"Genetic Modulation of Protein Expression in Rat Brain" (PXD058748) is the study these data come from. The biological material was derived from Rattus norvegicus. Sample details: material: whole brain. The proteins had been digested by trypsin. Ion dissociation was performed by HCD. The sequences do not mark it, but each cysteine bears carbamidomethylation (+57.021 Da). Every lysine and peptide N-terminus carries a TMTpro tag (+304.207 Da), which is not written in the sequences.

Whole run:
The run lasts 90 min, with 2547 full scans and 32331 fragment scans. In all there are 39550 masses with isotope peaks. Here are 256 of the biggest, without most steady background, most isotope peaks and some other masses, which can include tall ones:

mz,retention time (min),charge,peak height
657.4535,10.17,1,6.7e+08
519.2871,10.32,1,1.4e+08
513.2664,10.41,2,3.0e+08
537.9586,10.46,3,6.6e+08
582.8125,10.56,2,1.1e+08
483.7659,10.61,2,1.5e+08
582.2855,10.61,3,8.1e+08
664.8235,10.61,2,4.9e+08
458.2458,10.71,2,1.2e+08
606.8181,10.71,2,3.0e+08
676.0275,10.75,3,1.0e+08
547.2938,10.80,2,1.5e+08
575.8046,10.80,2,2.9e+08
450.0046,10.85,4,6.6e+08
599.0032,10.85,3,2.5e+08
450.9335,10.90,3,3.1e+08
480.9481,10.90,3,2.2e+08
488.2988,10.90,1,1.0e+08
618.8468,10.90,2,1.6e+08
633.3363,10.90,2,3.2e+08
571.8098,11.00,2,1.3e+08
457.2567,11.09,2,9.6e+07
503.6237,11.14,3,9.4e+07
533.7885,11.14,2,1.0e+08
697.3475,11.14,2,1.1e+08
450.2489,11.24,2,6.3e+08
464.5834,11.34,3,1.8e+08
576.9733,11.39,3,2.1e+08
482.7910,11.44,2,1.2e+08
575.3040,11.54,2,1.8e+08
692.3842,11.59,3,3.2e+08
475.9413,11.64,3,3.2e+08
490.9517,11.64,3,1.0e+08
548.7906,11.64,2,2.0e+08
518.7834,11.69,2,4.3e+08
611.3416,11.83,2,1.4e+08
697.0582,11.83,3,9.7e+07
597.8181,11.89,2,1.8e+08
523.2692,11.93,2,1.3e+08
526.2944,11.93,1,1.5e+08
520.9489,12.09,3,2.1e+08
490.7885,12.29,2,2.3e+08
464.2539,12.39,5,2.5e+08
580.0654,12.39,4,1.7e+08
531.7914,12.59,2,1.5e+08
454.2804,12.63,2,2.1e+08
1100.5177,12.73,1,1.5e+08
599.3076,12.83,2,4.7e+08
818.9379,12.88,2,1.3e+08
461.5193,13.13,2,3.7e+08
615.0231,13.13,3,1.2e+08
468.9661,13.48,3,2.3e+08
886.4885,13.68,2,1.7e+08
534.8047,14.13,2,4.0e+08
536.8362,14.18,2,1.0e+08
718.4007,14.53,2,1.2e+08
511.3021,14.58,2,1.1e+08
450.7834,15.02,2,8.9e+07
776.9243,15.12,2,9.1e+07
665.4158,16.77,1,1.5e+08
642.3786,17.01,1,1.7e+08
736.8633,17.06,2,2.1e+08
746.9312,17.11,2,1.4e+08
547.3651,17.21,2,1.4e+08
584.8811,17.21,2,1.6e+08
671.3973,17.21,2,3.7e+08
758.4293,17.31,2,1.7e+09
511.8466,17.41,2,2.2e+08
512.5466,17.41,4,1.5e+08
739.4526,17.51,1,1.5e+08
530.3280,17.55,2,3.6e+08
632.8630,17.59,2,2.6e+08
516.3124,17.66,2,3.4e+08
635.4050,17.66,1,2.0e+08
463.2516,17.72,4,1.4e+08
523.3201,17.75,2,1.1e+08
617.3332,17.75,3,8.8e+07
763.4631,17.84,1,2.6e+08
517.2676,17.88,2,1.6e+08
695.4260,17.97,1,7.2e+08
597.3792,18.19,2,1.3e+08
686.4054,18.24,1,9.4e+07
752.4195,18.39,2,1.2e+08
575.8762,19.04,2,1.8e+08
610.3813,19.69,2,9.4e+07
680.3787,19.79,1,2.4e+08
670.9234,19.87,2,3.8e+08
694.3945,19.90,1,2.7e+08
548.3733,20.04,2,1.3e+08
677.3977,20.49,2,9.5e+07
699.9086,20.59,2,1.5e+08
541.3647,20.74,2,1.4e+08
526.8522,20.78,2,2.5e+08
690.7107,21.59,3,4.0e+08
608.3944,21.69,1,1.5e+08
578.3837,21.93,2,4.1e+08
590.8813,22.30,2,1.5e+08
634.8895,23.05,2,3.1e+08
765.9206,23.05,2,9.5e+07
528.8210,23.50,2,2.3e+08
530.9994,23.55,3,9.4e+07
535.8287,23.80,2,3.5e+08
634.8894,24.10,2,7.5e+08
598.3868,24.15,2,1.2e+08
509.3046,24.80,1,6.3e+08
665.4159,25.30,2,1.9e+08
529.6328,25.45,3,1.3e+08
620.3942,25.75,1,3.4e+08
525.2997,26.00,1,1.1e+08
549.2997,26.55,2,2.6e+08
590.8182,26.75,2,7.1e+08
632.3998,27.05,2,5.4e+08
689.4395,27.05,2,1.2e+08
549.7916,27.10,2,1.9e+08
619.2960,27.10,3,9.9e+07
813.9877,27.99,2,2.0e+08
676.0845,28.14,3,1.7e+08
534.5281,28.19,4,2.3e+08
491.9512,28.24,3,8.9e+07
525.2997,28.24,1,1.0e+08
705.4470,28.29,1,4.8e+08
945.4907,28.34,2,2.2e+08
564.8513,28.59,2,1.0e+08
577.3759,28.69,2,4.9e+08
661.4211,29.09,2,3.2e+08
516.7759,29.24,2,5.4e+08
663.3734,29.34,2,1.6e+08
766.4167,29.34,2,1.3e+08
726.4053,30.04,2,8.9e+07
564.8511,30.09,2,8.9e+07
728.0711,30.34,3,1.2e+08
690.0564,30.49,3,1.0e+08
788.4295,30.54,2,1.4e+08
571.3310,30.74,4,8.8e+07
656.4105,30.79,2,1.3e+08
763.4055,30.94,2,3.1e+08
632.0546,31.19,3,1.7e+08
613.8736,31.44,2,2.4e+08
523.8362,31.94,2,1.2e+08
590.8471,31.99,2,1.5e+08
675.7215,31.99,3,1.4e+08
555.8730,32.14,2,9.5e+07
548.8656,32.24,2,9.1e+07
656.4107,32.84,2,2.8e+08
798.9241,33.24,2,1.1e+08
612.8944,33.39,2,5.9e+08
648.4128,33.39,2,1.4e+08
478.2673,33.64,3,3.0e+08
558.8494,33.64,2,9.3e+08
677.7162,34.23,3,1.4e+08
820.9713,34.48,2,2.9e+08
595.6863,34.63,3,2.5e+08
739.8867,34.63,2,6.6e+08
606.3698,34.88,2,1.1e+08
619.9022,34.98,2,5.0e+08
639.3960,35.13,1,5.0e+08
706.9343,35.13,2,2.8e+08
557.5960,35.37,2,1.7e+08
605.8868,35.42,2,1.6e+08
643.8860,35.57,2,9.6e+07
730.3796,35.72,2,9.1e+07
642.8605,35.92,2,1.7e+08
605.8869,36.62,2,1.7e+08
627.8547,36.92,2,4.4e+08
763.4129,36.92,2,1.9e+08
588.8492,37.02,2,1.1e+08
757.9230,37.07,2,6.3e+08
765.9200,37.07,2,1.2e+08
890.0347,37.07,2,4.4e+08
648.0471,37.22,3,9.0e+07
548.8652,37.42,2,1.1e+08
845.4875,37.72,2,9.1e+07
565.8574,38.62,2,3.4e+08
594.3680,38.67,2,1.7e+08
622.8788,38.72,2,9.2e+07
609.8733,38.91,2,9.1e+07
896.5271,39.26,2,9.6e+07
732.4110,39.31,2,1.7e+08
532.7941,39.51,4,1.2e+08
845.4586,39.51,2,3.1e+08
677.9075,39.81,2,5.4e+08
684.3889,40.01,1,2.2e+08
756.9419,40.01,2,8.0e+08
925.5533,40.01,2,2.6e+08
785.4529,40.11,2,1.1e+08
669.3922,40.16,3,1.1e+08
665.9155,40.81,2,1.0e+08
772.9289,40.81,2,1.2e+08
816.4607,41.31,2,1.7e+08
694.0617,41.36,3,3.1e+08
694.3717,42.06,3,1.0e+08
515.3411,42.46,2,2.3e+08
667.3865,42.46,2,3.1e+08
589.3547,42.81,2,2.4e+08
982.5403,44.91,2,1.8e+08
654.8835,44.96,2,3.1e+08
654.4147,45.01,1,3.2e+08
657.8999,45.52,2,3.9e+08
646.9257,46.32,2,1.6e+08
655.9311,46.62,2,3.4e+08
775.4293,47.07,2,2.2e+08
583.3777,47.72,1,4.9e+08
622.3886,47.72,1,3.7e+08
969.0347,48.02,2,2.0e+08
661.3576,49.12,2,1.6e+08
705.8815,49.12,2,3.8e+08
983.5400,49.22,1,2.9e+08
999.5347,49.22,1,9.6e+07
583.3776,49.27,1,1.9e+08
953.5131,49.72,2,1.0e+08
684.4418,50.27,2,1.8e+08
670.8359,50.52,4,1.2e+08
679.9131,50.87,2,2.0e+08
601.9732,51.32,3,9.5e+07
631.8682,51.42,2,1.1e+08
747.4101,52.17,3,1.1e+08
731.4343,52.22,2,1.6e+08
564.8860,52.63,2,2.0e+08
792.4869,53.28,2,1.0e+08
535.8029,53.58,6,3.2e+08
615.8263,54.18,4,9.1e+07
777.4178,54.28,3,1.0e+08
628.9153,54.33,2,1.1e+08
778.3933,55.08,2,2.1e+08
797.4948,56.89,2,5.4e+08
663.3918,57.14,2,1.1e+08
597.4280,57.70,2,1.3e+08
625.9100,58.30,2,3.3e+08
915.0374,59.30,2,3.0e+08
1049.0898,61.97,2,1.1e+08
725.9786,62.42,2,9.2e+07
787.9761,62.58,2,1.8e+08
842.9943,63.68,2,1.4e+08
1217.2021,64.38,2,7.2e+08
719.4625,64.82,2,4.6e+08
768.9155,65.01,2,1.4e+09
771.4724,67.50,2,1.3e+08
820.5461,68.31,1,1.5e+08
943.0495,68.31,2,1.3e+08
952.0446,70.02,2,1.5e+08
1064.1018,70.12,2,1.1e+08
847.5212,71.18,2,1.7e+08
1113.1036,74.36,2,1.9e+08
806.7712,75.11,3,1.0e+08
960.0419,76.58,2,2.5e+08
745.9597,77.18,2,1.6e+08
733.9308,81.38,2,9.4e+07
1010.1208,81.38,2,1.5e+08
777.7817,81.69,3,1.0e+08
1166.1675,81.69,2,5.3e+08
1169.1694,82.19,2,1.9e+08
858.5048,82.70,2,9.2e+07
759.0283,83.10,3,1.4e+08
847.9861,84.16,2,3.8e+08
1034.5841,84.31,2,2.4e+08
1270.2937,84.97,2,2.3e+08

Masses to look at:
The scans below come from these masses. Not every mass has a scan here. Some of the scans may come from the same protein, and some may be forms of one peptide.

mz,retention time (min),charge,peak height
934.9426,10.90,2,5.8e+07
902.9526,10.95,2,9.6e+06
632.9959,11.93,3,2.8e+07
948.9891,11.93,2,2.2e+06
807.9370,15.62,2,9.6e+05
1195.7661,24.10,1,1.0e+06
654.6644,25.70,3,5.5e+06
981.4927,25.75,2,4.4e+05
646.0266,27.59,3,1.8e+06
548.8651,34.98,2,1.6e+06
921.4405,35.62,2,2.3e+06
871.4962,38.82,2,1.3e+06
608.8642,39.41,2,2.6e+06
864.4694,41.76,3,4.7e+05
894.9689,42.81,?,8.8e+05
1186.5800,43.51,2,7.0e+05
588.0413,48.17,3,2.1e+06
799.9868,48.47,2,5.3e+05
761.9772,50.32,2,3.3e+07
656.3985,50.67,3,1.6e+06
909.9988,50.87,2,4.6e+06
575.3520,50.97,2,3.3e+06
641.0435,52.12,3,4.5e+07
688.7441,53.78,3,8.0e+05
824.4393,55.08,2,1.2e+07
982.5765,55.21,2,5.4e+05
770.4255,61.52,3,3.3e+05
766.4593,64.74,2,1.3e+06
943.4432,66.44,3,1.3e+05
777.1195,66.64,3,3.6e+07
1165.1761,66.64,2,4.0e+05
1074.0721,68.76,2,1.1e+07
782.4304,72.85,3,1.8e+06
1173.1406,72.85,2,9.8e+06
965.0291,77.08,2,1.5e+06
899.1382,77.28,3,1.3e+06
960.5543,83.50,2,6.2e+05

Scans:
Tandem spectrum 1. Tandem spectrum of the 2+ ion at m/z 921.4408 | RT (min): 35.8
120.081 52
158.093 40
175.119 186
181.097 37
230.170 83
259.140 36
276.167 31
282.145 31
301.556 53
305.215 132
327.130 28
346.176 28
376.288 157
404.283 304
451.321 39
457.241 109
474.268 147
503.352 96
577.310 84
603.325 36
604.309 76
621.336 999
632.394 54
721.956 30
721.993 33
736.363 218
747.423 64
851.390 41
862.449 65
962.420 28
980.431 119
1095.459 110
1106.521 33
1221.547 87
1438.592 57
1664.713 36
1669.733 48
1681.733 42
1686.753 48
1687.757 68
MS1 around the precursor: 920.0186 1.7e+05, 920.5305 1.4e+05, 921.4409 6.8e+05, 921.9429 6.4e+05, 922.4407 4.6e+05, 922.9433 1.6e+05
Identified fragments: imm(F) at 120.08; y1-NH3 at 158.09; y1 at 175.12; y2-NH3 at 259.14; y2 at 276.17; tag ion at 305.22; internal FPT at 346.18; a1 at 376.29; b1 at 404.28; y4-NH3 at 457.24; y4 at 474.27; b2 at 503.35; y5-H2O at 603.33; y5-NH3 at 604.31; y5 at 621.34; b3 at 632.39; y6 at 736.36; b4 at 747.42; y7 at 851.39; b5 at 862.45; y8-H2O at 962.42; y8 at 980.43; y9 at 1095.46; b7 at 1106.52; b8 at 1221.55; y12 at 1438.59
Matches: {"VVEDDEDDFPTTR": 0.99}
Protein: Ceramide transfer protein (Cert1, D4ACN6)

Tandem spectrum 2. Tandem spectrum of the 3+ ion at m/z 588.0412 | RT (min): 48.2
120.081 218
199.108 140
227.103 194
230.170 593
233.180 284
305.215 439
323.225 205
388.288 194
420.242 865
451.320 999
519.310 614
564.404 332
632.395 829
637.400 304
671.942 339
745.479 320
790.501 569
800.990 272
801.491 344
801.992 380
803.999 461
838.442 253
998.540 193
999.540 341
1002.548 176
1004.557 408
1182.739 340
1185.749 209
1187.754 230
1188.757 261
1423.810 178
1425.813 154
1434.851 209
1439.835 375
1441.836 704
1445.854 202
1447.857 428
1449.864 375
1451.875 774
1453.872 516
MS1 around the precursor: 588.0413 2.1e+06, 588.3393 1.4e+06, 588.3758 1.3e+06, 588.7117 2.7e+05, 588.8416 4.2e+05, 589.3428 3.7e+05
Identified fragments: tag ion at 305.22; b1 at 420.24; y1 at 451.32; b2 at 519.31; y2 at 564.40; b3 at 632.40; y9^2 at 671.94; b4 at 745.48; y4 at 790.50
Matches: {"DVLLARPELK": 0.99}
Protein: Putative pre-mRNA-splicing factor ATP-dependent RNA helicase DHX32 (Dhx32, A6HX39)

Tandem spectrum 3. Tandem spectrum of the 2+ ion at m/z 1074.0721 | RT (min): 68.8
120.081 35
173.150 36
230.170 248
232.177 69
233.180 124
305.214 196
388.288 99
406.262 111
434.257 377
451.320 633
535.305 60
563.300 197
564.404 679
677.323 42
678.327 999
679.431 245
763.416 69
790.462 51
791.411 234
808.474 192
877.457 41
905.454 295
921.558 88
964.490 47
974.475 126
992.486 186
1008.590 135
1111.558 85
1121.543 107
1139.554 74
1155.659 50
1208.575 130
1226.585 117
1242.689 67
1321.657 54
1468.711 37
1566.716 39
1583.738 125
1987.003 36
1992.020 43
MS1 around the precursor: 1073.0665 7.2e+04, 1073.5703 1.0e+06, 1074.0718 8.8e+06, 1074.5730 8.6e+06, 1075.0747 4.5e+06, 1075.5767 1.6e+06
Identified fragments: imm(F) at 120.08; tag ion at 305.21; a1 at 406.26; b1 at 434.26; y1 at 451.32; a2 at 535.31; b2 at 563.30; y2 at 564.40; b3 at 678.33; y3 at 679.43; a4 at 763.42; y4-H2O at 790.46; b4 at 791.41; y4 at 808.47; a5 at 877.46; b5 at 905.45; y5 at 921.56; a6 at 964.49; b6-H2O at 974.48; b6 at 992.49; y6 at 1008.59; a7 at 1111.56; b7-H2O at 1121.54; b7 at 1139.55; y7 at 1155.66; b8-H2O at 1208.58; b8 at 1226.59; y8 at 1242.69; b9-H2O at 1321.66; b10 at 1468.71; b11-NH3 at 1566.72; b11 at 1583.74
Matches: {"EEDLNSFSIEDLK": 0.99}
Protein: Leukotriene A-4 hydrolase (Lta4h, P30349)

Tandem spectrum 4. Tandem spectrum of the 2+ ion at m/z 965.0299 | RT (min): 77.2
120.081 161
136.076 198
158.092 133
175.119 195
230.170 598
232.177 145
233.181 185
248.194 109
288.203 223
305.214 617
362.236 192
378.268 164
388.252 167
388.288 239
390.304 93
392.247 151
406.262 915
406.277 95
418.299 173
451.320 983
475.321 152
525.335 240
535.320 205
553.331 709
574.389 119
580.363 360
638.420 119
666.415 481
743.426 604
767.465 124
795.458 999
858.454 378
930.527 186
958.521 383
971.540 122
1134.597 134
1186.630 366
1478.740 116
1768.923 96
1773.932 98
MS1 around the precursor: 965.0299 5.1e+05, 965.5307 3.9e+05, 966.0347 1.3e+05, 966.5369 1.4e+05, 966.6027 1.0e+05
Identified fragments: imm(F) at 120.08; imm(Y) at 136.08; tag ion at 305.21; a1 at 378.27; b1 at 406.26; y1 at 451.32; a2 at 525.34; b2-H2O at 535.32; b2 at 553.33; y2 at 580.36; a3 at 638.42; b3 at 666.42; y3 at 743.43; a4 at 767.47; b4 at 795.46; y4 at 858.45; a5 at 930.53; b5 at 958.52; y5 at 971.54; y6 at 1134.60; b7 at 1186.63; b9 at 1478.74
Matches: {"TFLEYLDYEK": 0.99}
Protein: Rab3 GTPase-activating protein non-catalytic subunit (Rab3gap2, Q5U1Z0)

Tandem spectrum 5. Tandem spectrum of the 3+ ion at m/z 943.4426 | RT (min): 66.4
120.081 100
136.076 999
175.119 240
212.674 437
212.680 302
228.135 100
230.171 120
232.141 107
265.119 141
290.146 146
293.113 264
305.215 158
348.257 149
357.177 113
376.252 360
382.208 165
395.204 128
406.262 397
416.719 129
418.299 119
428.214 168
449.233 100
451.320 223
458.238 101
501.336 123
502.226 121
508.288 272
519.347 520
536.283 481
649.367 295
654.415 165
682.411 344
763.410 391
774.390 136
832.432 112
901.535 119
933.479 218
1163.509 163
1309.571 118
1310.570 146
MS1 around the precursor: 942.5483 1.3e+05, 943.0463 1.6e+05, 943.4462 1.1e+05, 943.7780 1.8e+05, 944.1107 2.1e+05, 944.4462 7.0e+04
Identified fragments: imm(F) at 120.08; imm(Y) at 136.08; y1 at 175.12; internal LN at 228.14; y2 at 232.14; internal TY at 265.12; internal YE at 293.11; tag ion at 305.22; a1 at 348.26; b1 at 376.25; y3 at 395.20; y4 at 508.29; b2 at 536.28; b3 at 649.37; b4 at 763.41; y6 at 774.39; b5-H2O at 832.43; b6-H2O at 933.48; y10 at 1309.57; y10+i at 1310.57
Matches: {"ACLNSTYEYIFNNCHELYGR": 0.99}
Protein: Protein unc-13 homolog A (Unc13a, Q62768)

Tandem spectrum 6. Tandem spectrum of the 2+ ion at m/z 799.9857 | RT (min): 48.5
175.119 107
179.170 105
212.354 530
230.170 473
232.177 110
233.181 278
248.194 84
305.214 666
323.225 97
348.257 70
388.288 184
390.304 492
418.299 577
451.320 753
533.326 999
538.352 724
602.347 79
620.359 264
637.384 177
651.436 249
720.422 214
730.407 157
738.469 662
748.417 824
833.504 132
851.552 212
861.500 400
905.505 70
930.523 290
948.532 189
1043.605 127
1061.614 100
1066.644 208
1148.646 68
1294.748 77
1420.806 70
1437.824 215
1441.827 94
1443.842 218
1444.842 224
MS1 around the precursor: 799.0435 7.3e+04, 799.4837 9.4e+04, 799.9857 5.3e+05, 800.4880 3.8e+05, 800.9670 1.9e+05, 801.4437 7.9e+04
Identified fragments: tag ion at 305.21; a1 at 390.30; b1 at 418.30; y1 at 451.32; b2 at 533.33; y2 at 538.35; b3-H2O at 602.35; b3 at 620.36; y3 at 651.44; a4 at 720.42; b4-H2O at 730.41; y4 at 738.47; b4 at 748.42; a5 at 833.50; y5 at 851.55; b5 at 861.50; b6-H2O at 930.52; b6 at 948.53; b7-H2O at 1043.61; b7 at 1061.61; y7 at 1066.64; b8 at 1148.65
Matches: {"LDSQISLSK": 0.99}
Protein: LysM and putative peptidoglycan-binding domain-containing protein 1 (Lysmd1, Q5HZA4)

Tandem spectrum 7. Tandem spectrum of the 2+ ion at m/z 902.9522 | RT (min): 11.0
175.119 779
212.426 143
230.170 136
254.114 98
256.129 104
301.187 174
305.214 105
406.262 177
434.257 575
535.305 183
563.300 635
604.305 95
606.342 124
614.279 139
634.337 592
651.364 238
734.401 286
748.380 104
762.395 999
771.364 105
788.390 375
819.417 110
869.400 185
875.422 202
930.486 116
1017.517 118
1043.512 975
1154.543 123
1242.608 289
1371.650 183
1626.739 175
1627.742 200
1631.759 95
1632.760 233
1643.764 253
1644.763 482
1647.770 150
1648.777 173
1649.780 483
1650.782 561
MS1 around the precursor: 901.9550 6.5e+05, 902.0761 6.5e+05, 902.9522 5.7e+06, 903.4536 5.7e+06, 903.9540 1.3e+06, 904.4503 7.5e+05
Identified fragments: y1 at 175.12; internal PAS at 256.13; tag ion at 305.21; a1 at 406.26; b1 at 434.26; a2 at 535.31; b2 at 563.30; y5 at 604.31; a3 at 606.34; internal PSSVQD at 614.28; b3 at 634.34; a4 at 734.40; b4 at 762.40; y7-NH3 at 771.36; y7 at 788.39; y8 at 875.42; b6 at 930.49; b7 at 1017.52; y10 at 1043.51; y11-NH3 at 1154.54; y12 at 1242.61; y13 at 1371.65
Matches: {"EEAQPASPSSVQDR": 0.99}
Protein: MIA SH3 domain ER export factor 3 (Mia3, A0ABK0LMS4)

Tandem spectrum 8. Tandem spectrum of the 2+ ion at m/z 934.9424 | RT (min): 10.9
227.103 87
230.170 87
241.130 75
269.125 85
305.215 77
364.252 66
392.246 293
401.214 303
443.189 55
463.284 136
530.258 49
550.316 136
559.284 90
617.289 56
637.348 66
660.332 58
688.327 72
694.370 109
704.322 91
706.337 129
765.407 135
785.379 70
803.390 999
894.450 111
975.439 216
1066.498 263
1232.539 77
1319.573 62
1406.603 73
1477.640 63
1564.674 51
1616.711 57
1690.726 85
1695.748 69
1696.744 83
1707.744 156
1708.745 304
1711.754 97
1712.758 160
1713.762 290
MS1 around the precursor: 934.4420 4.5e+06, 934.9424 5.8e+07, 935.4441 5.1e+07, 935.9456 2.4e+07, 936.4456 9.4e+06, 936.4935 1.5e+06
Identified fragments: y2-H2O at 227.10; tag ion at 305.22; a1 at 364.25; b1 at 392.25; y3 at 401.21; b2 at 463.28; y4 at 530.26; b3 at 550.32; y5 at 617.29; b4 at 637.35; b5 at 694.37; y6 at 704.32; b6 at 765.41; y7-H2O at 785.38; y7 at 803.39; b7 at 894.45; y9 at 975.44; b9 at 1066.50; y12 at 1232.54; y13 at 1319.57; y14 at 1406.60; y15 at 1477.64
Matches: {"SASSGAEGDVSSEREP": 0.99}
Protein: D-aminoacyl-tRNA deacylase (Dtd1, B0K014)

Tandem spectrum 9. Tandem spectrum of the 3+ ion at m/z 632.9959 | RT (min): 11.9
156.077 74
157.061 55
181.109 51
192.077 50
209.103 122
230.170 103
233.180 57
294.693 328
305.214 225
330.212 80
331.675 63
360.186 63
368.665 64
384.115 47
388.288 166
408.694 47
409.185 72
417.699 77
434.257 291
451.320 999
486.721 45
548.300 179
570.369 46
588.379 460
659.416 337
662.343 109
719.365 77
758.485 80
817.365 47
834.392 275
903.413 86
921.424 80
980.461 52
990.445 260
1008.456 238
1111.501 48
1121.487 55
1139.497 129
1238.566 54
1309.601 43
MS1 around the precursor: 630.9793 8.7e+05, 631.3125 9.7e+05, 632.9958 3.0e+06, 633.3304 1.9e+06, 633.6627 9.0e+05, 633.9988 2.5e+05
Identified fragments: internal AH-CO at 181.11; internal AH at 209.10; y2^2 at 294.69; tag ion at 305.21; y3^2 at 330.21; b1 at 434.26; y1 at 451.32; b2 at 548.30; y2-H2O at 570.37; y2 at 588.38; y3 at 659.42; b3 at 662.34; b4 at 719.37; y4 at 758.49; b5-NH3 at 817.37; b5 at 834.39; b6-H2O at 903.41; b6 at 921.42; a7 at 980.46; b7-H2O at 990.45; b7 at 1008.46; a8 at 1111.50; b8-H2O at 1121.49; b8 at 1139.50; b9 at 1238.57; b10 at 1309.60
Matches: {"ENNGDSSMVAHK": 0.99}
Protein: Protein phosphatase 1E (Ppm1e, Q80Z30)

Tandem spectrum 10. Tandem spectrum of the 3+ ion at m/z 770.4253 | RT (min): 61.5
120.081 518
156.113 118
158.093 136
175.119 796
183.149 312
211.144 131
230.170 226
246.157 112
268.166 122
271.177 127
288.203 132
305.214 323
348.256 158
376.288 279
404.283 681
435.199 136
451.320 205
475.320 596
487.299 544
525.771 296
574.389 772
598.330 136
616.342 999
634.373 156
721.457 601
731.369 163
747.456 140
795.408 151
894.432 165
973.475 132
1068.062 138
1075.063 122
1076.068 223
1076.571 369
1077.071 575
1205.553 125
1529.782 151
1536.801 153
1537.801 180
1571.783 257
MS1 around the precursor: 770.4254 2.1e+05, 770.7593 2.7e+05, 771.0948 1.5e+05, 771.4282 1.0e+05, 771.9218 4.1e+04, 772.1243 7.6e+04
Identified fragments: imm(F) at 120.08; y1-NH3 at 158.09; y1 at 175.12; internal PI-CO at 183.15; internal PI at 211.14; internal PIG at 268.17; y2-NH3 at 271.18; y2 at 288.20; tag ion at 305.21; a1 at 376.29; b1 at 404.28; internal DRY at 435.20; b2 at 475.32; y4 at 487.30; y8^2 at 525.77; b3 at 574.39; y5-H2O at 598.33; y5 at 616.34; b4 at 721.46; y6 at 731.37; y7 at 894.43; y10-NH3 at 1205.55; y14-NH3 at 1571.78
Matches: {"VAVFPIGVGDRYDEAQLR": 0.99}
Protein: von Willebrand factor (Vwf, F1M957)

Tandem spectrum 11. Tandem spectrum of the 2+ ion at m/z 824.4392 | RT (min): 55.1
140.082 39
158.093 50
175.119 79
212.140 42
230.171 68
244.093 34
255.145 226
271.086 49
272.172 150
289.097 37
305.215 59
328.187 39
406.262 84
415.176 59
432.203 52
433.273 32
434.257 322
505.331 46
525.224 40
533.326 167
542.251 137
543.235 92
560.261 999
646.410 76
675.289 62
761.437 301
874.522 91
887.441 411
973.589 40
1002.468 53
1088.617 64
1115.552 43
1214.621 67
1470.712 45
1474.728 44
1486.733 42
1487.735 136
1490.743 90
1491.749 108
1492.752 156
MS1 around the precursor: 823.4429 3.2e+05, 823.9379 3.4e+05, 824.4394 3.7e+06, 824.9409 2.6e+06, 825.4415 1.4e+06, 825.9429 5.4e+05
Identified fragments: y1-NH3 at 158.09; y1 at 175.12; internal DQ at 244.09; y2-NH3 at 255.15; y2 at 272.17; internal QC at 289.10; tag ion at 305.22; internal VLD at 328.19; a1 at 406.26; y3-NH3 at 415.18; y3 at 432.20; b1 at 434.26; a2 at 505.33; b2 at 533.33; y4-H2O at 542.25; y4-NH3 at 543.24; y4 at 560.26; b3 at 646.41; y5 at 675.29; b4 at 761.44; b5 at 874.52; y7 at 887.44; b6 at 973.59; y8 at 1002.47; b7 at 1088.62; y9 at 1115.55; y10 at 1214.62
Matches: {"EVLDLVDQCPR": 0.99}
Protein: UMP-CMP kinase 2, mitochondrial (Cmpk2, D3ZC63)

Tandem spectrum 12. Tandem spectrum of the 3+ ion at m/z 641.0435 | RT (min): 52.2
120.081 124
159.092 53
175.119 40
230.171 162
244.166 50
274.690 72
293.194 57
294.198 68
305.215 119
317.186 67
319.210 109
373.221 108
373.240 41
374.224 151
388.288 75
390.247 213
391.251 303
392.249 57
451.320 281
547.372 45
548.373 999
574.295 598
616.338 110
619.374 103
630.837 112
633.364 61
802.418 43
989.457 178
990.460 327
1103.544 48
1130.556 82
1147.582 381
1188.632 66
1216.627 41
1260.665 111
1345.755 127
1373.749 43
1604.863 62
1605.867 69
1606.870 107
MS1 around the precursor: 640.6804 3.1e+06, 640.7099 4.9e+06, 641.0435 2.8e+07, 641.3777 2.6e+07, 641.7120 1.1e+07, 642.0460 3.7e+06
Identified fragments: imm(W) at 159.09; y2^2 at 274.69; tag ion at 305.22; b3^2 at 317.19; y1 at 451.32; y2 at 548.37; b7^2 at 574.30; b3-NH3 at 616.34; b8^2 at 630.84; b3 at 633.36; b4-NH3 at 802.42; b7-NH3 at 1130.56; b7 at 1147.58; b8 at 1260.67; a9 at 1345.76; b9 at 1373.75
Matches: {"GRDWNVDLIPK": 0.99}
Protein: Rab GDP dissociation inhibitor alpha (Gdi1, P50398) (or a close relative)

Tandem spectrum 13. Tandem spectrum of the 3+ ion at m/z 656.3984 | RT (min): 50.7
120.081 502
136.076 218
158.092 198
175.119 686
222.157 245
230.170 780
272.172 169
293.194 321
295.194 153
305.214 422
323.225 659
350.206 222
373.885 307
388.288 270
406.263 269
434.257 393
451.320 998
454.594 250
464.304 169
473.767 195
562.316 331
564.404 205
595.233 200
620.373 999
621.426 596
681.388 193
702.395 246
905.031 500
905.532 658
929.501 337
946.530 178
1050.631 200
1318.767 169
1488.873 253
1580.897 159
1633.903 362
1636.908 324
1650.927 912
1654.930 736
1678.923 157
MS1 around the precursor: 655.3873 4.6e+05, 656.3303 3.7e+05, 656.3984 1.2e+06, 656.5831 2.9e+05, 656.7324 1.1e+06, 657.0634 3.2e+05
Identified fragments: tag ion at 305.21; a1 at 406.26; b1 at 434.26; y1 at 451.32; b5^2 at 473.77; b2 at 562.32; y2 at 564.40; y3 at 621.43; b10^2 at 702.40; b5-NH3 at 929.50; b5 at 946.53
Matches: {"EQLRDISSIGLK": 0.99}
Protein: Cullin-associated NEDD8-dissociated protein 1 (Cand1, P97536)

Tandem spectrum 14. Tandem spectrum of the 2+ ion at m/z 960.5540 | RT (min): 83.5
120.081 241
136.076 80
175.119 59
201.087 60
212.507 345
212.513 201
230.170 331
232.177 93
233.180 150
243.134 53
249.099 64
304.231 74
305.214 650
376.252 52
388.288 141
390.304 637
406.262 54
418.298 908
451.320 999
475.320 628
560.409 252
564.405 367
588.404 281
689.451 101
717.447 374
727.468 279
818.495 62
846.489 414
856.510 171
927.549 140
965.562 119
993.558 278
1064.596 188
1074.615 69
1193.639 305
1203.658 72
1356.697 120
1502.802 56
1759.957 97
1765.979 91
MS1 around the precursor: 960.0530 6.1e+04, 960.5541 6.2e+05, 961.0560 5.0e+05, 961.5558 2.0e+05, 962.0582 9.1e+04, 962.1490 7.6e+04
Identified fragments: imm(F) at 120.08; imm(Y) at 136.08; internal AE at 201.09; internal IE at 243.13; tag ion at 305.21; a1 at 390.30; b1 at 418.30; y1 at 451.32; b2 at 475.32; a3 at 560.41; y2 at 564.41; b3 at 588.40; a4 at 689.45; b4 at 717.45; y3 at 727.47; a5 at 818.50; b5 at 846.49; y4 at 856.51; y5 at 927.55; a6 at 965.56; b6 at 993.56; b7 at 1064.60; y6 at 1074.62; b8 at 1193.64; y7 at 1203.66; b9 at 1356.70; y10 at 1502.80
Matches: {"IGIEEFAEYLK": 0.99}
Protein: Lysophosphatidylcholine acyltransferase 2 (Lpcat2, A0ABK0LFE3)

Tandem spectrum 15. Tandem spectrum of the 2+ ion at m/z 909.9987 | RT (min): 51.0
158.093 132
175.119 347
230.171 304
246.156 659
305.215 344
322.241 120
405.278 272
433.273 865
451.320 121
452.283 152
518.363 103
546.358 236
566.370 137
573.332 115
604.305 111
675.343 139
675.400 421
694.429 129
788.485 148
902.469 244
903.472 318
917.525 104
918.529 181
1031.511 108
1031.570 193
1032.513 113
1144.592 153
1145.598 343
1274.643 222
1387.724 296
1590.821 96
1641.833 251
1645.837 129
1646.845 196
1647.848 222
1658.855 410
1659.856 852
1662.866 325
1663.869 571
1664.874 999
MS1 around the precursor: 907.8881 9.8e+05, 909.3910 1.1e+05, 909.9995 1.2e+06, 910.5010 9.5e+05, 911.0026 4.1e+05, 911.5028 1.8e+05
Identified fragments: y1-NH3 at 158.09; y1 at 175.12; y2 at 246.16; tag ion at 305.22; a1 at 405.28; b1 at 433.27; a2 at 518.36; b2 at 546.36; y5 at 604.31; y6 at 675.34; b3 at 675.40; b4 at 788.49; y8 at 902.47; b5 at 917.53; y9 at 1031.51; b6 at 1031.57; y9+i at 1032.51; y10 at 1144.59
Matches: {"QLELENLATQEAR": 0.99}
Protein: Tyrosine-protein phosphatase non-receptor type 1 (Ptpn1, P20417)

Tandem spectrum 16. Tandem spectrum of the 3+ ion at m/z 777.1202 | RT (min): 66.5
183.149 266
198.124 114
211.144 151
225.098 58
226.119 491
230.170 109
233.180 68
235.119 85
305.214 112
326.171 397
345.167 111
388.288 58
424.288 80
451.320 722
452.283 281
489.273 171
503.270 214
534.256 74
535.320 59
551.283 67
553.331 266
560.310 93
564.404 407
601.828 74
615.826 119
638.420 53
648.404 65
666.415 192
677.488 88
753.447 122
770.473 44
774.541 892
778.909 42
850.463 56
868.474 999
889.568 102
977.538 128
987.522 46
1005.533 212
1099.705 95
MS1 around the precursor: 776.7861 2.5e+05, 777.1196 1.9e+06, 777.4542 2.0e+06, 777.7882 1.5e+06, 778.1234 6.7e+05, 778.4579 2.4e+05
Identified fragments: internal PI-CO at 183.15; internal PQ-CO at 198.12; internal PI at 211.14; internal PQ at 226.12; internal HP at 235.12; tag ion at 305.21; internal PID at 326.17; a1 at 424.29; y1 at 451.32; b1 at 452.28; b6^2 at 503.27; b2-H2O at 535.32; internal PQPID at 551.28; b2 at 553.33; y2 at 564.40; b8^2 at 615.83; a3 at 638.42; b3-H2O at 648.40; b3 at 666.42; y3 at 677.49; b4 at 753.45; y4 at 774.54; b5-H2O at 850.46; b5 at 868.47; y5 at 889.57; a6 at 977.54; b6-H2O at 987.52; b6 at 1005.53; y7 at 1099.71
Matches: {"FTISDHPQPIDPLLK": 0.99}
Protein: Cullin-associated NEDD8-dissociated protein 1 (Cand1, P97536)

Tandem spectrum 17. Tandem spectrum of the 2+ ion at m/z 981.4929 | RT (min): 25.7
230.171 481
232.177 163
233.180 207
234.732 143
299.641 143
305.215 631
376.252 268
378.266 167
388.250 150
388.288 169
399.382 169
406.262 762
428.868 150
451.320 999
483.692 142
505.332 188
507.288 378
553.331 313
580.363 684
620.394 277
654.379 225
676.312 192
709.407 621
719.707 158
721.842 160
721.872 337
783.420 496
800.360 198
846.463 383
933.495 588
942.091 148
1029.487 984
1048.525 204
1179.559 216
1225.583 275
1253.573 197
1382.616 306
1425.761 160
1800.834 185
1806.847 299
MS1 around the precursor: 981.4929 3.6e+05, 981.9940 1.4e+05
Identified fragments: tag ion at 305.22; a1 at 378.27; b1 at 406.26; y1 at 451.32; b2 at 553.33; y2 at 580.36; b3 at 654.38; y3 at 709.41; b4 at 783.42; y4 at 846.46; y5 at 933.50; b6 at 1029.49; y6 at 1048.53; y7 at 1179.56; a8 at 1225.58; b8 at 1253.57; b9 at 1382.62
Matches: {"TFTEMDSHEEK": 0.99}
Protein: Coatomer subunit delta (Arcn1, Q66H80)

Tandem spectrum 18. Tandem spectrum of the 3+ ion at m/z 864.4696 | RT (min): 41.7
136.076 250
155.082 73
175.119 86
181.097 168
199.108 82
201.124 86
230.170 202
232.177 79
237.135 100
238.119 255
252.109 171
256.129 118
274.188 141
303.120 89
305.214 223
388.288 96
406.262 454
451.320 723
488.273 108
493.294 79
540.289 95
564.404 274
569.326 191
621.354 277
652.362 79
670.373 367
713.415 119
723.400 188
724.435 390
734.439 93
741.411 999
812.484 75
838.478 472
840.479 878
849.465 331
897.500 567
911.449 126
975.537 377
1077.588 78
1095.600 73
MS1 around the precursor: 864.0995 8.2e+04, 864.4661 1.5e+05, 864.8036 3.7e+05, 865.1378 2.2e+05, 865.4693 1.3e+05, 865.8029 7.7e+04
Identified fragments: imm(Y) at 136.08; internal GP at 155.08; internal PT-H2O at 181.10; internal PT at 199.11; internal VH at 237.14; internal GPT-H2O at 238.12; internal HN at 252.11; internal GPT at 256.13; tag ion at 305.21; b1 at 406.26; y1 at 451.32; y5^2 at 488.27; y2 at 564.40; b2 at 569.33; b3-H2O at 652.36; b3 at 670.37; a4 at 713.42; b4-H2O at 723.40; y3 at 724.44; b4 at 741.41; a5 at 812.48; y4 at 838.48; b5 at 840.48; b6 at 897.50; y5 at 975.54; b8-H2O at 1077.59; b8 at 1095.60
Matches: {"TYTAVGPTYSTAVHNCLK": 0.90}
Protein: Dual specificity calcium/calmodulin-dependent 3',5'-cyclic nucleotide phosphodiesterase 1B (Pde1b, Q01066)

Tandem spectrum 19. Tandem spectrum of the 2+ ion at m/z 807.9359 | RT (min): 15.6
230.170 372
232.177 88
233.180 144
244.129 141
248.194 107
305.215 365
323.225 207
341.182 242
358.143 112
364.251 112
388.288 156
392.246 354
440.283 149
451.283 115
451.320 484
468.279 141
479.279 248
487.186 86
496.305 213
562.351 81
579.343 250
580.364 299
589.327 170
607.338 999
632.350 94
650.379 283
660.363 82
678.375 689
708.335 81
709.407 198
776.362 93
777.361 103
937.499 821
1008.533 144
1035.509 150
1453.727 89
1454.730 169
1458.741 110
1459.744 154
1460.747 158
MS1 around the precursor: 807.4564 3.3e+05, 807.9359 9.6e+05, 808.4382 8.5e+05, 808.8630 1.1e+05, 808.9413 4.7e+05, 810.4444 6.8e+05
Identified fragments: tag ion at 305.22; internal PME at 358.14; a1 at 364.25; b1 at 392.25; a2 at 451.28; y1 at 451.32; b2 at 479.28; internal PMEE at 487.19; y2-H2O at 562.35; a3 at 579.34; y2 at 580.36; b3-H2O at 589.33; b3 at 607.34; a4 at 650.38; b4-H2O at 660.36; b4 at 678.38; y3 at 709.41; y5 at 937.50; y6 at 1008.53; b7 at 1035.51
Matches: {"SSQAPMEEK": 0.99}
Protein: Zinc finger ZZ-type and EF-hand domain containing 1 (Zzef1, D3ZG78)

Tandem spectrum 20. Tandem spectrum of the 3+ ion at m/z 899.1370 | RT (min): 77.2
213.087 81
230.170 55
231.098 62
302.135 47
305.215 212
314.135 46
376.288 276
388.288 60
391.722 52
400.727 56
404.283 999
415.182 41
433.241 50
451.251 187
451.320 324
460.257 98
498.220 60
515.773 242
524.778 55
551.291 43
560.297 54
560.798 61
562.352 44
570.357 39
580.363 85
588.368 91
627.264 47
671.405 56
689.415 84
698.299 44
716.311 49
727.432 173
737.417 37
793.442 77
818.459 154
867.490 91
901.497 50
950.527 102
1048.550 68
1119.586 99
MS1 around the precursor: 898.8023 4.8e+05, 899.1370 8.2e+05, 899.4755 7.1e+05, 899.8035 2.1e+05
Identified fragments: internal TE-H2O at 213.09; internal TE at 231.10; internal TEA at 302.14; tag ion at 305.22; a1 at 376.29; b1 at 404.28; internal PSTE at 415.18; y1 at 451.32; y2-H2O at 562.35; b3-H2O at 570.36; y2 at 580.36; b3 at 588.37; b4-H2O at 671.41; b4 at 689.42; y3 at 727.43; b5 at 818.46; y5-CH4SO at 867.49; b6-H2O at 901.50; b7 at 1048.55; b8 at 1119.59
Matches: {"VPSTETEALASNLM(+15.99)GM(+15.99)FEK": 0.99}
Protein: Rab GDP dissociation inhibitor alpha (Gdi1, P50398)

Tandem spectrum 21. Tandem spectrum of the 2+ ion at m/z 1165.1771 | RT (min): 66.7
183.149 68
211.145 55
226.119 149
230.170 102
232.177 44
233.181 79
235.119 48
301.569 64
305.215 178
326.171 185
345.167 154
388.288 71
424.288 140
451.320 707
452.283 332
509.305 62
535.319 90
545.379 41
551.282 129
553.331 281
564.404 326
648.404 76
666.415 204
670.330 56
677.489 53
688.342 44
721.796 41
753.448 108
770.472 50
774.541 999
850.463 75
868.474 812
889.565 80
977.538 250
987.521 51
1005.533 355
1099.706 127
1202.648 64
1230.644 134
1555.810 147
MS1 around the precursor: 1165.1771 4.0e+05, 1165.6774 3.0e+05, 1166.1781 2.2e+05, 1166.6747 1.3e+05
Same neutral mass as scan 16, in a different charge state and at about the same time. Recurring here: that scan's b5, b6, y1, y2, y3, y4, y5 and y7.
Identified fragments: internal PI-CO at 183.15; internal PI at 211.15; internal PQ at 226.12; internal HP at 235.12; tag ion at 305.22; internal PID at 326.17; a1 at 424.29; y1 at 451.32; b1 at 452.28; b2-H2O at 535.32; internal PQPID at 551.28; b2 at 553.33; y2 at 564.40; b3-H2O at 648.40; b3 at 666.42; y3 at 677.49; b4 at 753.45; y4 at 774.54; b5-H2O at 850.46; b5 at 868.47; y5 at 889.57; a6 at 977.54; b6-H2O at 987.52; b6 at 1005.53; y7 at 1099.71; a8 at 1202.65; b8 at 1230.64; b11 at 1555.81
Matches: {"FTISDHPQPIDPLLK": 0.99}
Protein: Cullin-associated NEDD8-dissociated protein 1 (Cand1, P97536)

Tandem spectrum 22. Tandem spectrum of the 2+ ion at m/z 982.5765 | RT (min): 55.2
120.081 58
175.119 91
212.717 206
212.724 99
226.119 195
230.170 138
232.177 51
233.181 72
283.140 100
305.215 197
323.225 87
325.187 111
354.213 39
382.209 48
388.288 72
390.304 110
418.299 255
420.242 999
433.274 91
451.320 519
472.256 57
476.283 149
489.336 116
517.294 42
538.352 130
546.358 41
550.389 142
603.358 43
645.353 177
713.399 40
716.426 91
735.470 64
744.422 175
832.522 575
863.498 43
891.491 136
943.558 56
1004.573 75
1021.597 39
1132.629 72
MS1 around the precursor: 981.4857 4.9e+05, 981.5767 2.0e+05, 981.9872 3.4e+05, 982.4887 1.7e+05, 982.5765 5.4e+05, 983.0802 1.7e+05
Identified fragments: imm(F) at 120.08; internal PQ at 226.12; internal QPG at 283.14; tag ion at 305.22; internal PQV at 325.19; internal PGQV at 382.21; b1 at 420.24; y1 at 451.32; internal PQVF at 472.26; b2 at 517.29; y2 at 550.39; b3 at 645.35; internal PQVFLQ at 713.40; a4 at 716.43; y4 at 735.47; b4 at 744.42; y5 at 832.52; a5 at 863.50; b5 at 891.49; y6-NH3 at 943.56; b6 at 1004.57; b7 at 1132.63
Matches: {"DPQVFLQPGQVK": 0.99}
Protein: Fibroblast growth factor receptor substrate 3 (Frs3, Q52RG8)

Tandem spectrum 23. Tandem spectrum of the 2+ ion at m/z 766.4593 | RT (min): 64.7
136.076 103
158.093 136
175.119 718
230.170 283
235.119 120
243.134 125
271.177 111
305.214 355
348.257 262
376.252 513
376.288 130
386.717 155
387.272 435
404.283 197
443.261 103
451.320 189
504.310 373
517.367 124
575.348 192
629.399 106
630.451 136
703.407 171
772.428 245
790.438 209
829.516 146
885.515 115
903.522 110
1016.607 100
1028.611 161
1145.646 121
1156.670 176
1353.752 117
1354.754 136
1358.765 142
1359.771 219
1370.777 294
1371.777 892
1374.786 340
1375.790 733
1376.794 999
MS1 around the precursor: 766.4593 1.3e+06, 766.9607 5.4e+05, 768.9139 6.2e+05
Identified fragments: y1-NH3 at 158.09; y1 at 175.12; internal LE at 243.13; y2-NH3 at 271.18; tag ion at 305.21; a1 at 348.26; b1 at 376.25; y3 at 387.27; b2 at 504.31; b3 at 575.35; y5 at 629.40; b4 at 703.41; b5-H2O at 772.43; b5 at 790.44; y7 at 829.52; b6-H2O at 885.52; b6 at 903.52; b7 at 1016.61; y9 at 1028.61; b8 at 1145.65; y10 at 1156.67
Matches: {"AQAQSILEVLR": 0.99}
Protein: Zinc finger ZZ-type and EF-hand domain containing 1 (Zzef1, D3ZG78)

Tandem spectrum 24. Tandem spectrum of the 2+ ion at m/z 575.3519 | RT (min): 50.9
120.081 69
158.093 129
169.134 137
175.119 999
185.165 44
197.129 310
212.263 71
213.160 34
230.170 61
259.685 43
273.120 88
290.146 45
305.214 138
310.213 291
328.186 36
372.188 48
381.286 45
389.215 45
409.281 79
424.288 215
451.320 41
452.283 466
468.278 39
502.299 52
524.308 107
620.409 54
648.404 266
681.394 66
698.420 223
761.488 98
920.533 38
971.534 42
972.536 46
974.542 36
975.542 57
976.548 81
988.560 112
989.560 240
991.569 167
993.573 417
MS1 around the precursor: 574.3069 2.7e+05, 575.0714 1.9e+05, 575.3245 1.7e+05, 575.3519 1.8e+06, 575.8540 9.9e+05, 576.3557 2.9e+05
Identified fragments: imm(F) at 120.08; y1-NH3 at 158.09; internal PV-CO at 169.13; y1 at 175.12; internal VI-CO at 185.17; internal PV at 197.13; internal VI at 213.16; y2-NH3 at 273.12; y2 at 290.15; tag ion at 305.21; internal PVI at 310.21; internal IVD at 328.19; y3-NH3 at 372.19; y3 at 389.22; internal PVIV at 409.28; a1 at 424.29; b1 at 452.28; y4 at 502.30; internal PVIVD at 524.31; a3 at 620.41; b3 at 648.40; y6-NH3 at 681.39; y6 at 698.42; b4 at 761.49
Matches: {"FPVIVDR": 0.98}
Protein: UMP-CMP kinase 2, mitochondrial (Cmpk2, D3ZC63)

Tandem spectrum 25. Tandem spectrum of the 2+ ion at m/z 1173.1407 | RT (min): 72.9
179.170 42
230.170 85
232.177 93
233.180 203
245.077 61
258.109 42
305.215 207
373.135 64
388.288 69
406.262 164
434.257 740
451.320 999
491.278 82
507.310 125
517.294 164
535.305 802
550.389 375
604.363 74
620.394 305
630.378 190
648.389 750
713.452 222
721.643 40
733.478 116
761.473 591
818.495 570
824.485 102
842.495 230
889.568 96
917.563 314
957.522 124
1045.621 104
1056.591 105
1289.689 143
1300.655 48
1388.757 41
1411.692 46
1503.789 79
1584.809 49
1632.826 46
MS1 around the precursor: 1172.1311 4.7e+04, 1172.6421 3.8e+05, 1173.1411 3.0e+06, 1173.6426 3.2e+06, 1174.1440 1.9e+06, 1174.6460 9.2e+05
Identified fragments: internal ED at 245.08; internal QE at 258.11; tag ion at 305.22; internal QED at 373.14; a1 at 406.26; b1 at 434.26; y1 at 451.32; a2 at 507.31; b2-H2O at 517.29; b2 at 535.31; y2 at 550.39; a3 at 620.39; b3-H2O at 630.38; b3 at 648.39; y3 at 713.45; a4 at 733.48; b4 at 761.47; b5 at 818.50; y4-H2O at 824.49; y4 at 842.50; a6 at 889.57; b6 at 917.56; y5 at 957.52; b7 at 1045.62; y6 at 1056.59; b9 at 1289.69; y8 at 1300.66; b10 at 1388.76; y9-NH3 at 1411.69; b11 at 1503.79; y11 at 1584.81; b12 at 1632.83
Matches: {"ETLLGVQEDVDEYVK": 0.99}
Protein: Reticulocalbin-2 (Rcn2, Q62703)

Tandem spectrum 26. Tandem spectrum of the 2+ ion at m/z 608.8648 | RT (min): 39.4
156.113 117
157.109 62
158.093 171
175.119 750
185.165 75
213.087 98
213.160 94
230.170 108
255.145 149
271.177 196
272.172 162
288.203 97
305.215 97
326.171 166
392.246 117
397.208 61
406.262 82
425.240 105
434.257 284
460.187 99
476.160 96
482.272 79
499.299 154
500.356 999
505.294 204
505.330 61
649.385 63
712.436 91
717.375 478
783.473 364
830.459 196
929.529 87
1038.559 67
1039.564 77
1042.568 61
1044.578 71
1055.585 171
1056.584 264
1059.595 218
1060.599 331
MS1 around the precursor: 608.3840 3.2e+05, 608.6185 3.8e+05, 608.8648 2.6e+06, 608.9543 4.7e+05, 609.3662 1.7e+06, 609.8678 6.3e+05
Identified fragments: y1-H2O at 157.11; y1-NH3 at 158.09; y1 at 175.12; internal LV-CO at 185.17; internal PD at 213.09; internal LV at 213.16; y2-NH3 at 271.18; y2 at 288.20; tag ion at 305.22; internal PDL at 326.17; internal APDL at 397.21; a1 at 406.26; internal PDLV at 425.24; b1 at 434.26; y4 at 500.36; b2 at 505.29; y6 at 712.44; b4 at 717.38; y7 at 783.47; b5 at 830.46; b6 at 929.53
Matches: {"EAPDLVLR": 0.99}
Protein: von Willebrand factor (Vwf, F1M957)

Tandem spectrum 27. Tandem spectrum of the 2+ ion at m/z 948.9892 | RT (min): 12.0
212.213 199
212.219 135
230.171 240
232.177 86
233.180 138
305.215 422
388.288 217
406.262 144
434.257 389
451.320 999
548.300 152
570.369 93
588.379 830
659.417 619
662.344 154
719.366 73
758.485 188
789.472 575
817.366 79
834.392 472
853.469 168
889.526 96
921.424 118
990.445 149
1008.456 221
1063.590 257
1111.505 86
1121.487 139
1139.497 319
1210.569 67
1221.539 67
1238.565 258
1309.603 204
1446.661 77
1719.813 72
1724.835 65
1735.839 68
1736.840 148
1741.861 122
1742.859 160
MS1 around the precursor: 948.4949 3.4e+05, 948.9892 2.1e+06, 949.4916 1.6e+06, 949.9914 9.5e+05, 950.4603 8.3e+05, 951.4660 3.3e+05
Same neutral mass as scan 9, at another charge and at about the same time. The peaks in common include that scan's b7, b8, b9, b10, y1, y2, y3 and y4.
Identified fragments: tag ion at 305.22; a1 at 406.26; b1 at 434.26; y1 at 451.32; b2 at 548.30; y2-H2O at 570.37; y2 at 588.38; y3 at 659.42; b3 at 662.34; b4 at 719.37; y4 at 758.49; b5-NH3 at 817.37; b5 at 834.39; y5 at 889.53; b6 at 921.42; b7-H2O at 990.45; b7 at 1008.46; y7 at 1063.59; a8 at 1111.51; b8-H2O at 1121.49; b8 at 1139.50; a9 at 1210.57; b9-NH3 at 1221.54; b9 at 1238.57; b10 at 1309.60; b11 at 1446.66
Matches: {"ENNGDSSMVAHK": 0.99}
Protein: Protein phosphatase 1E (Ppm1e, Q80Z30)

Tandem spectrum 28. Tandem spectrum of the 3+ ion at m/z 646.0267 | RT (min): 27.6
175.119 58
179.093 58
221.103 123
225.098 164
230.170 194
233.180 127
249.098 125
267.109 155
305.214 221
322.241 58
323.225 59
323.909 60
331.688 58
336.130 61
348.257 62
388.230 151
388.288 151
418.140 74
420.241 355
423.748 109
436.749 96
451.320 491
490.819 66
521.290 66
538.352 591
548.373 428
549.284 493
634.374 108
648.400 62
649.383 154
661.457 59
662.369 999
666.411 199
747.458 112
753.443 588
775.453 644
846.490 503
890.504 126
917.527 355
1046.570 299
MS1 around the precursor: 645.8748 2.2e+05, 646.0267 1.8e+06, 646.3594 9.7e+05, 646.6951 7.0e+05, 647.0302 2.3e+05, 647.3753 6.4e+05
Identified fragments: internal HS at 225.10; internal EH-H2O at 249.10; internal EH at 267.11; tag ion at 305.21; b1 at 420.24; y5-H2O^2 at 436.75; y1 at 451.32; a2 at 521.29; y2 at 538.35; b2 at 549.28; a3 at 634.37; y3-H2O at 648.40; y3-NH3 at 649.38; b3 at 662.37; y3 at 666.41; a4 at 747.46; y4 at 753.44; b4 at 775.45; b5 at 846.49; y5 at 890.50; b6 at 917.53; b7 at 1046.57
Matches: {"DELLAAEHSQSK": 0.99}
Protein: Spectrin alpha chain, erythrocytic 1 (Spta1, D4A678)

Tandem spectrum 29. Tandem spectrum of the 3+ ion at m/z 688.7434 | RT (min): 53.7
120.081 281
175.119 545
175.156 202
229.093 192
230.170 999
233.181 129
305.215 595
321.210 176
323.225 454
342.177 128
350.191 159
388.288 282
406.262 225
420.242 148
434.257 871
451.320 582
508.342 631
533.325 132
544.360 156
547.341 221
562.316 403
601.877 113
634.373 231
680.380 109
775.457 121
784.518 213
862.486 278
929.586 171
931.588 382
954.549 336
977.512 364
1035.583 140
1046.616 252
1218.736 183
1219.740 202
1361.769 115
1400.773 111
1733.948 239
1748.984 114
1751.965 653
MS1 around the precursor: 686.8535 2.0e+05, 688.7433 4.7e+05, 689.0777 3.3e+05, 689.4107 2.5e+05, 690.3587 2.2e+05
Identified fragments: imm(F) at 120.08; tag ion at 305.22; a1 at 406.26; b1 at 434.26; y1 at 451.32; y2 at 508.34; y4^2 at 544.36; b2 at 547.34; y5^2 at 601.88; b3 at 634.37; b5 at 862.49; b6 at 977.51
Matches: {"ELSLDDFKGK": 0.99}
Protein: Thioredoxin-dependent peroxide reductase, mitochondrial (Prdx3, Q9Z0V6)

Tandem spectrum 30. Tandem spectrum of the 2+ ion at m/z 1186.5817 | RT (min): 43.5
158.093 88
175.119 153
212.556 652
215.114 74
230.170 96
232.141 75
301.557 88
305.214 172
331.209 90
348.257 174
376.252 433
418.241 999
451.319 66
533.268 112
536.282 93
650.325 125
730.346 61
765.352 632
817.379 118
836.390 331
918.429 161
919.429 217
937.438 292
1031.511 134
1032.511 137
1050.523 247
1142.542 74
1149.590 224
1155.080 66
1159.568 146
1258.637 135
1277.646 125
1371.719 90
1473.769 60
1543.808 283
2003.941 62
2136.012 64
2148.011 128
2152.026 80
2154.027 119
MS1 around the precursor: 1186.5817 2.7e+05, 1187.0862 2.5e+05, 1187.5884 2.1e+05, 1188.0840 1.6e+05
Identified fragments: y1-NH3 at 158.09; y1 at 175.12; y2-NH3 at 215.11; y2 at 232.14; tag ion at 305.21; y3 at 331.21; a1 at 348.26; b1 at 376.25; y4 at 418.24; y5 at 533.27; b2 at 536.28; b3 at 650.33; y7-CH4SO at 730.35; b4 at 765.35; y8-CH4SO at 817.38; b5 at 836.39; y9-CH4SO at 918.43; b6-H2O at 919.43; b6 at 937.44; y10-CH4SO at 1031.51; b7-H2O at 1032.51; b7 at 1050.52; b8 at 1149.59; y11-CH4SO at 1159.57; y12-CH4SO at 1258.64; b9 at 1277.65; y13-CH4SO at 1371.72; b11-H2O at 1473.77; y15-CH4SO at 1543.81
Matches: {"ACNDATLVQITSNM(+15.99)DSVGR": 0.99}
Protein: Guanine nucleotide-binding protein subunit beta-4 (Gnb4, O35353)

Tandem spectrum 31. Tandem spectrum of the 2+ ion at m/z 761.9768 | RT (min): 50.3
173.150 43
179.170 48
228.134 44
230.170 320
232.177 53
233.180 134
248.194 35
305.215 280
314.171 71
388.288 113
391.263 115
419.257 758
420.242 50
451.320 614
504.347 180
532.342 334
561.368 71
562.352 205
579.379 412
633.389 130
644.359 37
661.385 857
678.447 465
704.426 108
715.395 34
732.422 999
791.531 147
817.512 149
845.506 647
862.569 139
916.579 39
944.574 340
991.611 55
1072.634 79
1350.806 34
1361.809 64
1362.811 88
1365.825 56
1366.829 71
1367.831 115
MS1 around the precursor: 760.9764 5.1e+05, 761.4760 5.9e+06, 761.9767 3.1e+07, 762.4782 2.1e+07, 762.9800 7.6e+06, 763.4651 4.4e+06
Identified fragments: internal VQ at 228.13; tag ion at 305.22; internal LEA at 314.17; a1 at 391.26; b1 at 419.26; y1 at 451.32; a2 at 504.35; b2 at 532.34; y2-H2O at 561.37; y2-NH3 at 562.35; y2 at 579.38; a3 at 633.39; b3-NH3 at 644.36; b3 at 661.39; y3 at 678.45; a4 at 704.43; b4-NH3 at 715.40; b4 at 732.42; y4 at 791.53; a5 at 817.51; b5 at 845.51; y5 at 862.57; a6 at 916.58; b6 at 944.57; y6 at 991.61; b7 at 1072.63
Matches: {"NLEAIVQK": 0.99}
Protein: NADP-dependent malic enzyme (Me1, P13697)

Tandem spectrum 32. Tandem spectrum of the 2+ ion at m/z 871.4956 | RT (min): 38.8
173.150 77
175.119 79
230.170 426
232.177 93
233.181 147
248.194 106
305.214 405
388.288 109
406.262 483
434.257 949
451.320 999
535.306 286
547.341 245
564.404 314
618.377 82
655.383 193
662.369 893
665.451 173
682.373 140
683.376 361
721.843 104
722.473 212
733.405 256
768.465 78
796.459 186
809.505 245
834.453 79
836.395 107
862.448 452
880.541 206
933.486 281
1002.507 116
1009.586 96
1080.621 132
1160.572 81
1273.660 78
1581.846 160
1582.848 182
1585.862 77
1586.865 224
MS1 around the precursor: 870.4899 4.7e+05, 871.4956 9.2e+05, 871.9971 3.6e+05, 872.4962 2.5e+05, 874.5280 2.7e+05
Identified fragments: tag ion at 305.21; a1 at 406.26; b1 at 434.26; y1 at 451.32; b2 at 547.34; y2 at 564.40; b3 at 662.37; y3 at 665.45; y4 at 722.47; b4 at 733.41; y5 at 809.51; a5 at 834.45; b5 at 862.45; y6 at 880.54; b6 at 933.49; b7-H2O at 1002.51; y7 at 1009.59; y8 at 1080.62; b9-H2O at 1160.57; b10-H2O at 1273.66
Matches: {"ELDAEASGTLK": 0.99}
Protein: Protein unc-13 homolog A (Unc13a, Q62768)

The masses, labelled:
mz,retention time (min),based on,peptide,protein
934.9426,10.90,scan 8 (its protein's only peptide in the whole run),SASSGAEGDVSSEREP,Dtd1 (rests on one peptide)
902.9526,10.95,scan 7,EEAQPASPSSVQDR,Mia3
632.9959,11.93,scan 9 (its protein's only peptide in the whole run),ENNGDSSMVAHK,Ppm1e (rests on one peptide)
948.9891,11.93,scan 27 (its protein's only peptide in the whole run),ENNGDSSMVAHK,Ppm1e (rests on one peptide)
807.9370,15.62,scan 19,SSQAPMEEK,Zzef1
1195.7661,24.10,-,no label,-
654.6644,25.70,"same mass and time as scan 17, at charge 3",TFTEMDSHEEK,Arcn1
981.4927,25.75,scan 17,TFTEMDSHEEK,Arcn1
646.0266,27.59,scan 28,DELLAAEHSQSK,Spta1
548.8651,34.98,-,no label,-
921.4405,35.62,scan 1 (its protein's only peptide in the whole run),VVEDDEDDFPTTR,Cert1 (rests on one peptide)
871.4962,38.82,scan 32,ELDAEASGTLK,Unc13a
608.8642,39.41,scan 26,EAPDLVLR,Vwf
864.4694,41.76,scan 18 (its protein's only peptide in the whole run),TYTAVGPTYSTAVHNCLK,Pde1b (rests on one peptide)
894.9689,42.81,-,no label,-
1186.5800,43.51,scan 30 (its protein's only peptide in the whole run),ACNDATLVQITSNM(+15.99)DSVGR,Gnb4 (rests on one peptide)
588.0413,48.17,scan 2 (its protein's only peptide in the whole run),DVLLARPELK,Dhx32 (rests on one peptide)
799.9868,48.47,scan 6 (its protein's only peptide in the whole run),LDSQISLSK,Lysmd1 (rests on one peptide)
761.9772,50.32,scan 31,NLEAIVQK,Me1
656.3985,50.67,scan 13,EQLRDISSIGLK,Cand1
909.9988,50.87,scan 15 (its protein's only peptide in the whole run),QLELENLATQEAR,Ptpn1 (rests on one peptide)
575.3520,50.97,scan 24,FPVIVDR,Cmpk2
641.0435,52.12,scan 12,GRDWNVDLIPK,Gdi1 (or a close relative)
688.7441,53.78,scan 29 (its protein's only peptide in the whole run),ELSLDDFKGK,Prdx3 (rests on one peptide)
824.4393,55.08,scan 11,EVLDLVDQCPR,Cmpk2
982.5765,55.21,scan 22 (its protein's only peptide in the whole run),DPQVFLQPGQVK,Frs3 (rests on one peptide)
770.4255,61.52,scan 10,VAVFPIGVGDRYDEAQLR,Vwf
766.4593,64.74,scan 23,AQAQSILEVLR,Zzef1
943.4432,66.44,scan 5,ACLNSTYEYIFNNCHELYGR,Unc13a
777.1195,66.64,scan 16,FTISDHPQPIDPLLK,Cand1
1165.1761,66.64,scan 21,FTISDHPQPIDPLLK,Cand1
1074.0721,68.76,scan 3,EEDLNSFSIEDLK,Lta4h
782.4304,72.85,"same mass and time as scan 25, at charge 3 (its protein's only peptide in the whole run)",ETLLGVQEDVDEYVK,Rcn2 (rests on one peptide)
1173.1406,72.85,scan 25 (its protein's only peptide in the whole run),ETLLGVQEDVDEYVK,Rcn2 (rests on one peptide)
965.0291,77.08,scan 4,TFLEYLDYEK,Rab3gap2
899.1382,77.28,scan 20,VPSTETEALASNLM(+15.99)GM(+15.99)FEK,Gdi1
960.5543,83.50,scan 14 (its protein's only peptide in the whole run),IGIEEFAEYLK,Lpcat2 (rests on one peptide)

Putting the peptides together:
- Scans 5 and 32: 2 peptides of Protein unc-13 homolog A (Unc13a, Q62768). These scans cover residues 1015-1034 and 1290-1300 of its 1735 residues.
- Scans 10 and 26: 2 peptides of von Willebrand factor (Vwf, F1M957). These scans cover residues 1660-1667 and 1820-1837 of its 2812 residues.
- Scans 11 and 24: 2 peptides of UMP-CMP kinase 2, mitochondrial (Cmpk2, D3ZC63). These scans cover residues 235-245 and 325-331 of its 447 residues.
- Scans 12 and 20: 2 peptides of Rab GDP dissociation inhibitor alpha (Gdi1, P50398). These scans cover residues 69-79 and 119-137 of its 447 residues. 1 of the peptides could also come from a close relative.
- Scans 13, 16 and 21: 2 peptides of Cullin-associated NEDD8-dissociated protein 1 (Cand1, P97536). These scans cover residues 100-111 and 991-1005 of its 1230 residues.
- Scans 19 and 23: 2 peptides of Zinc finger ZZ-type and EF-hand domain containing 1 (Zzef1, D3ZG78). These scans cover residues 1581-1591 and 2067-2075 of its 2965 residues.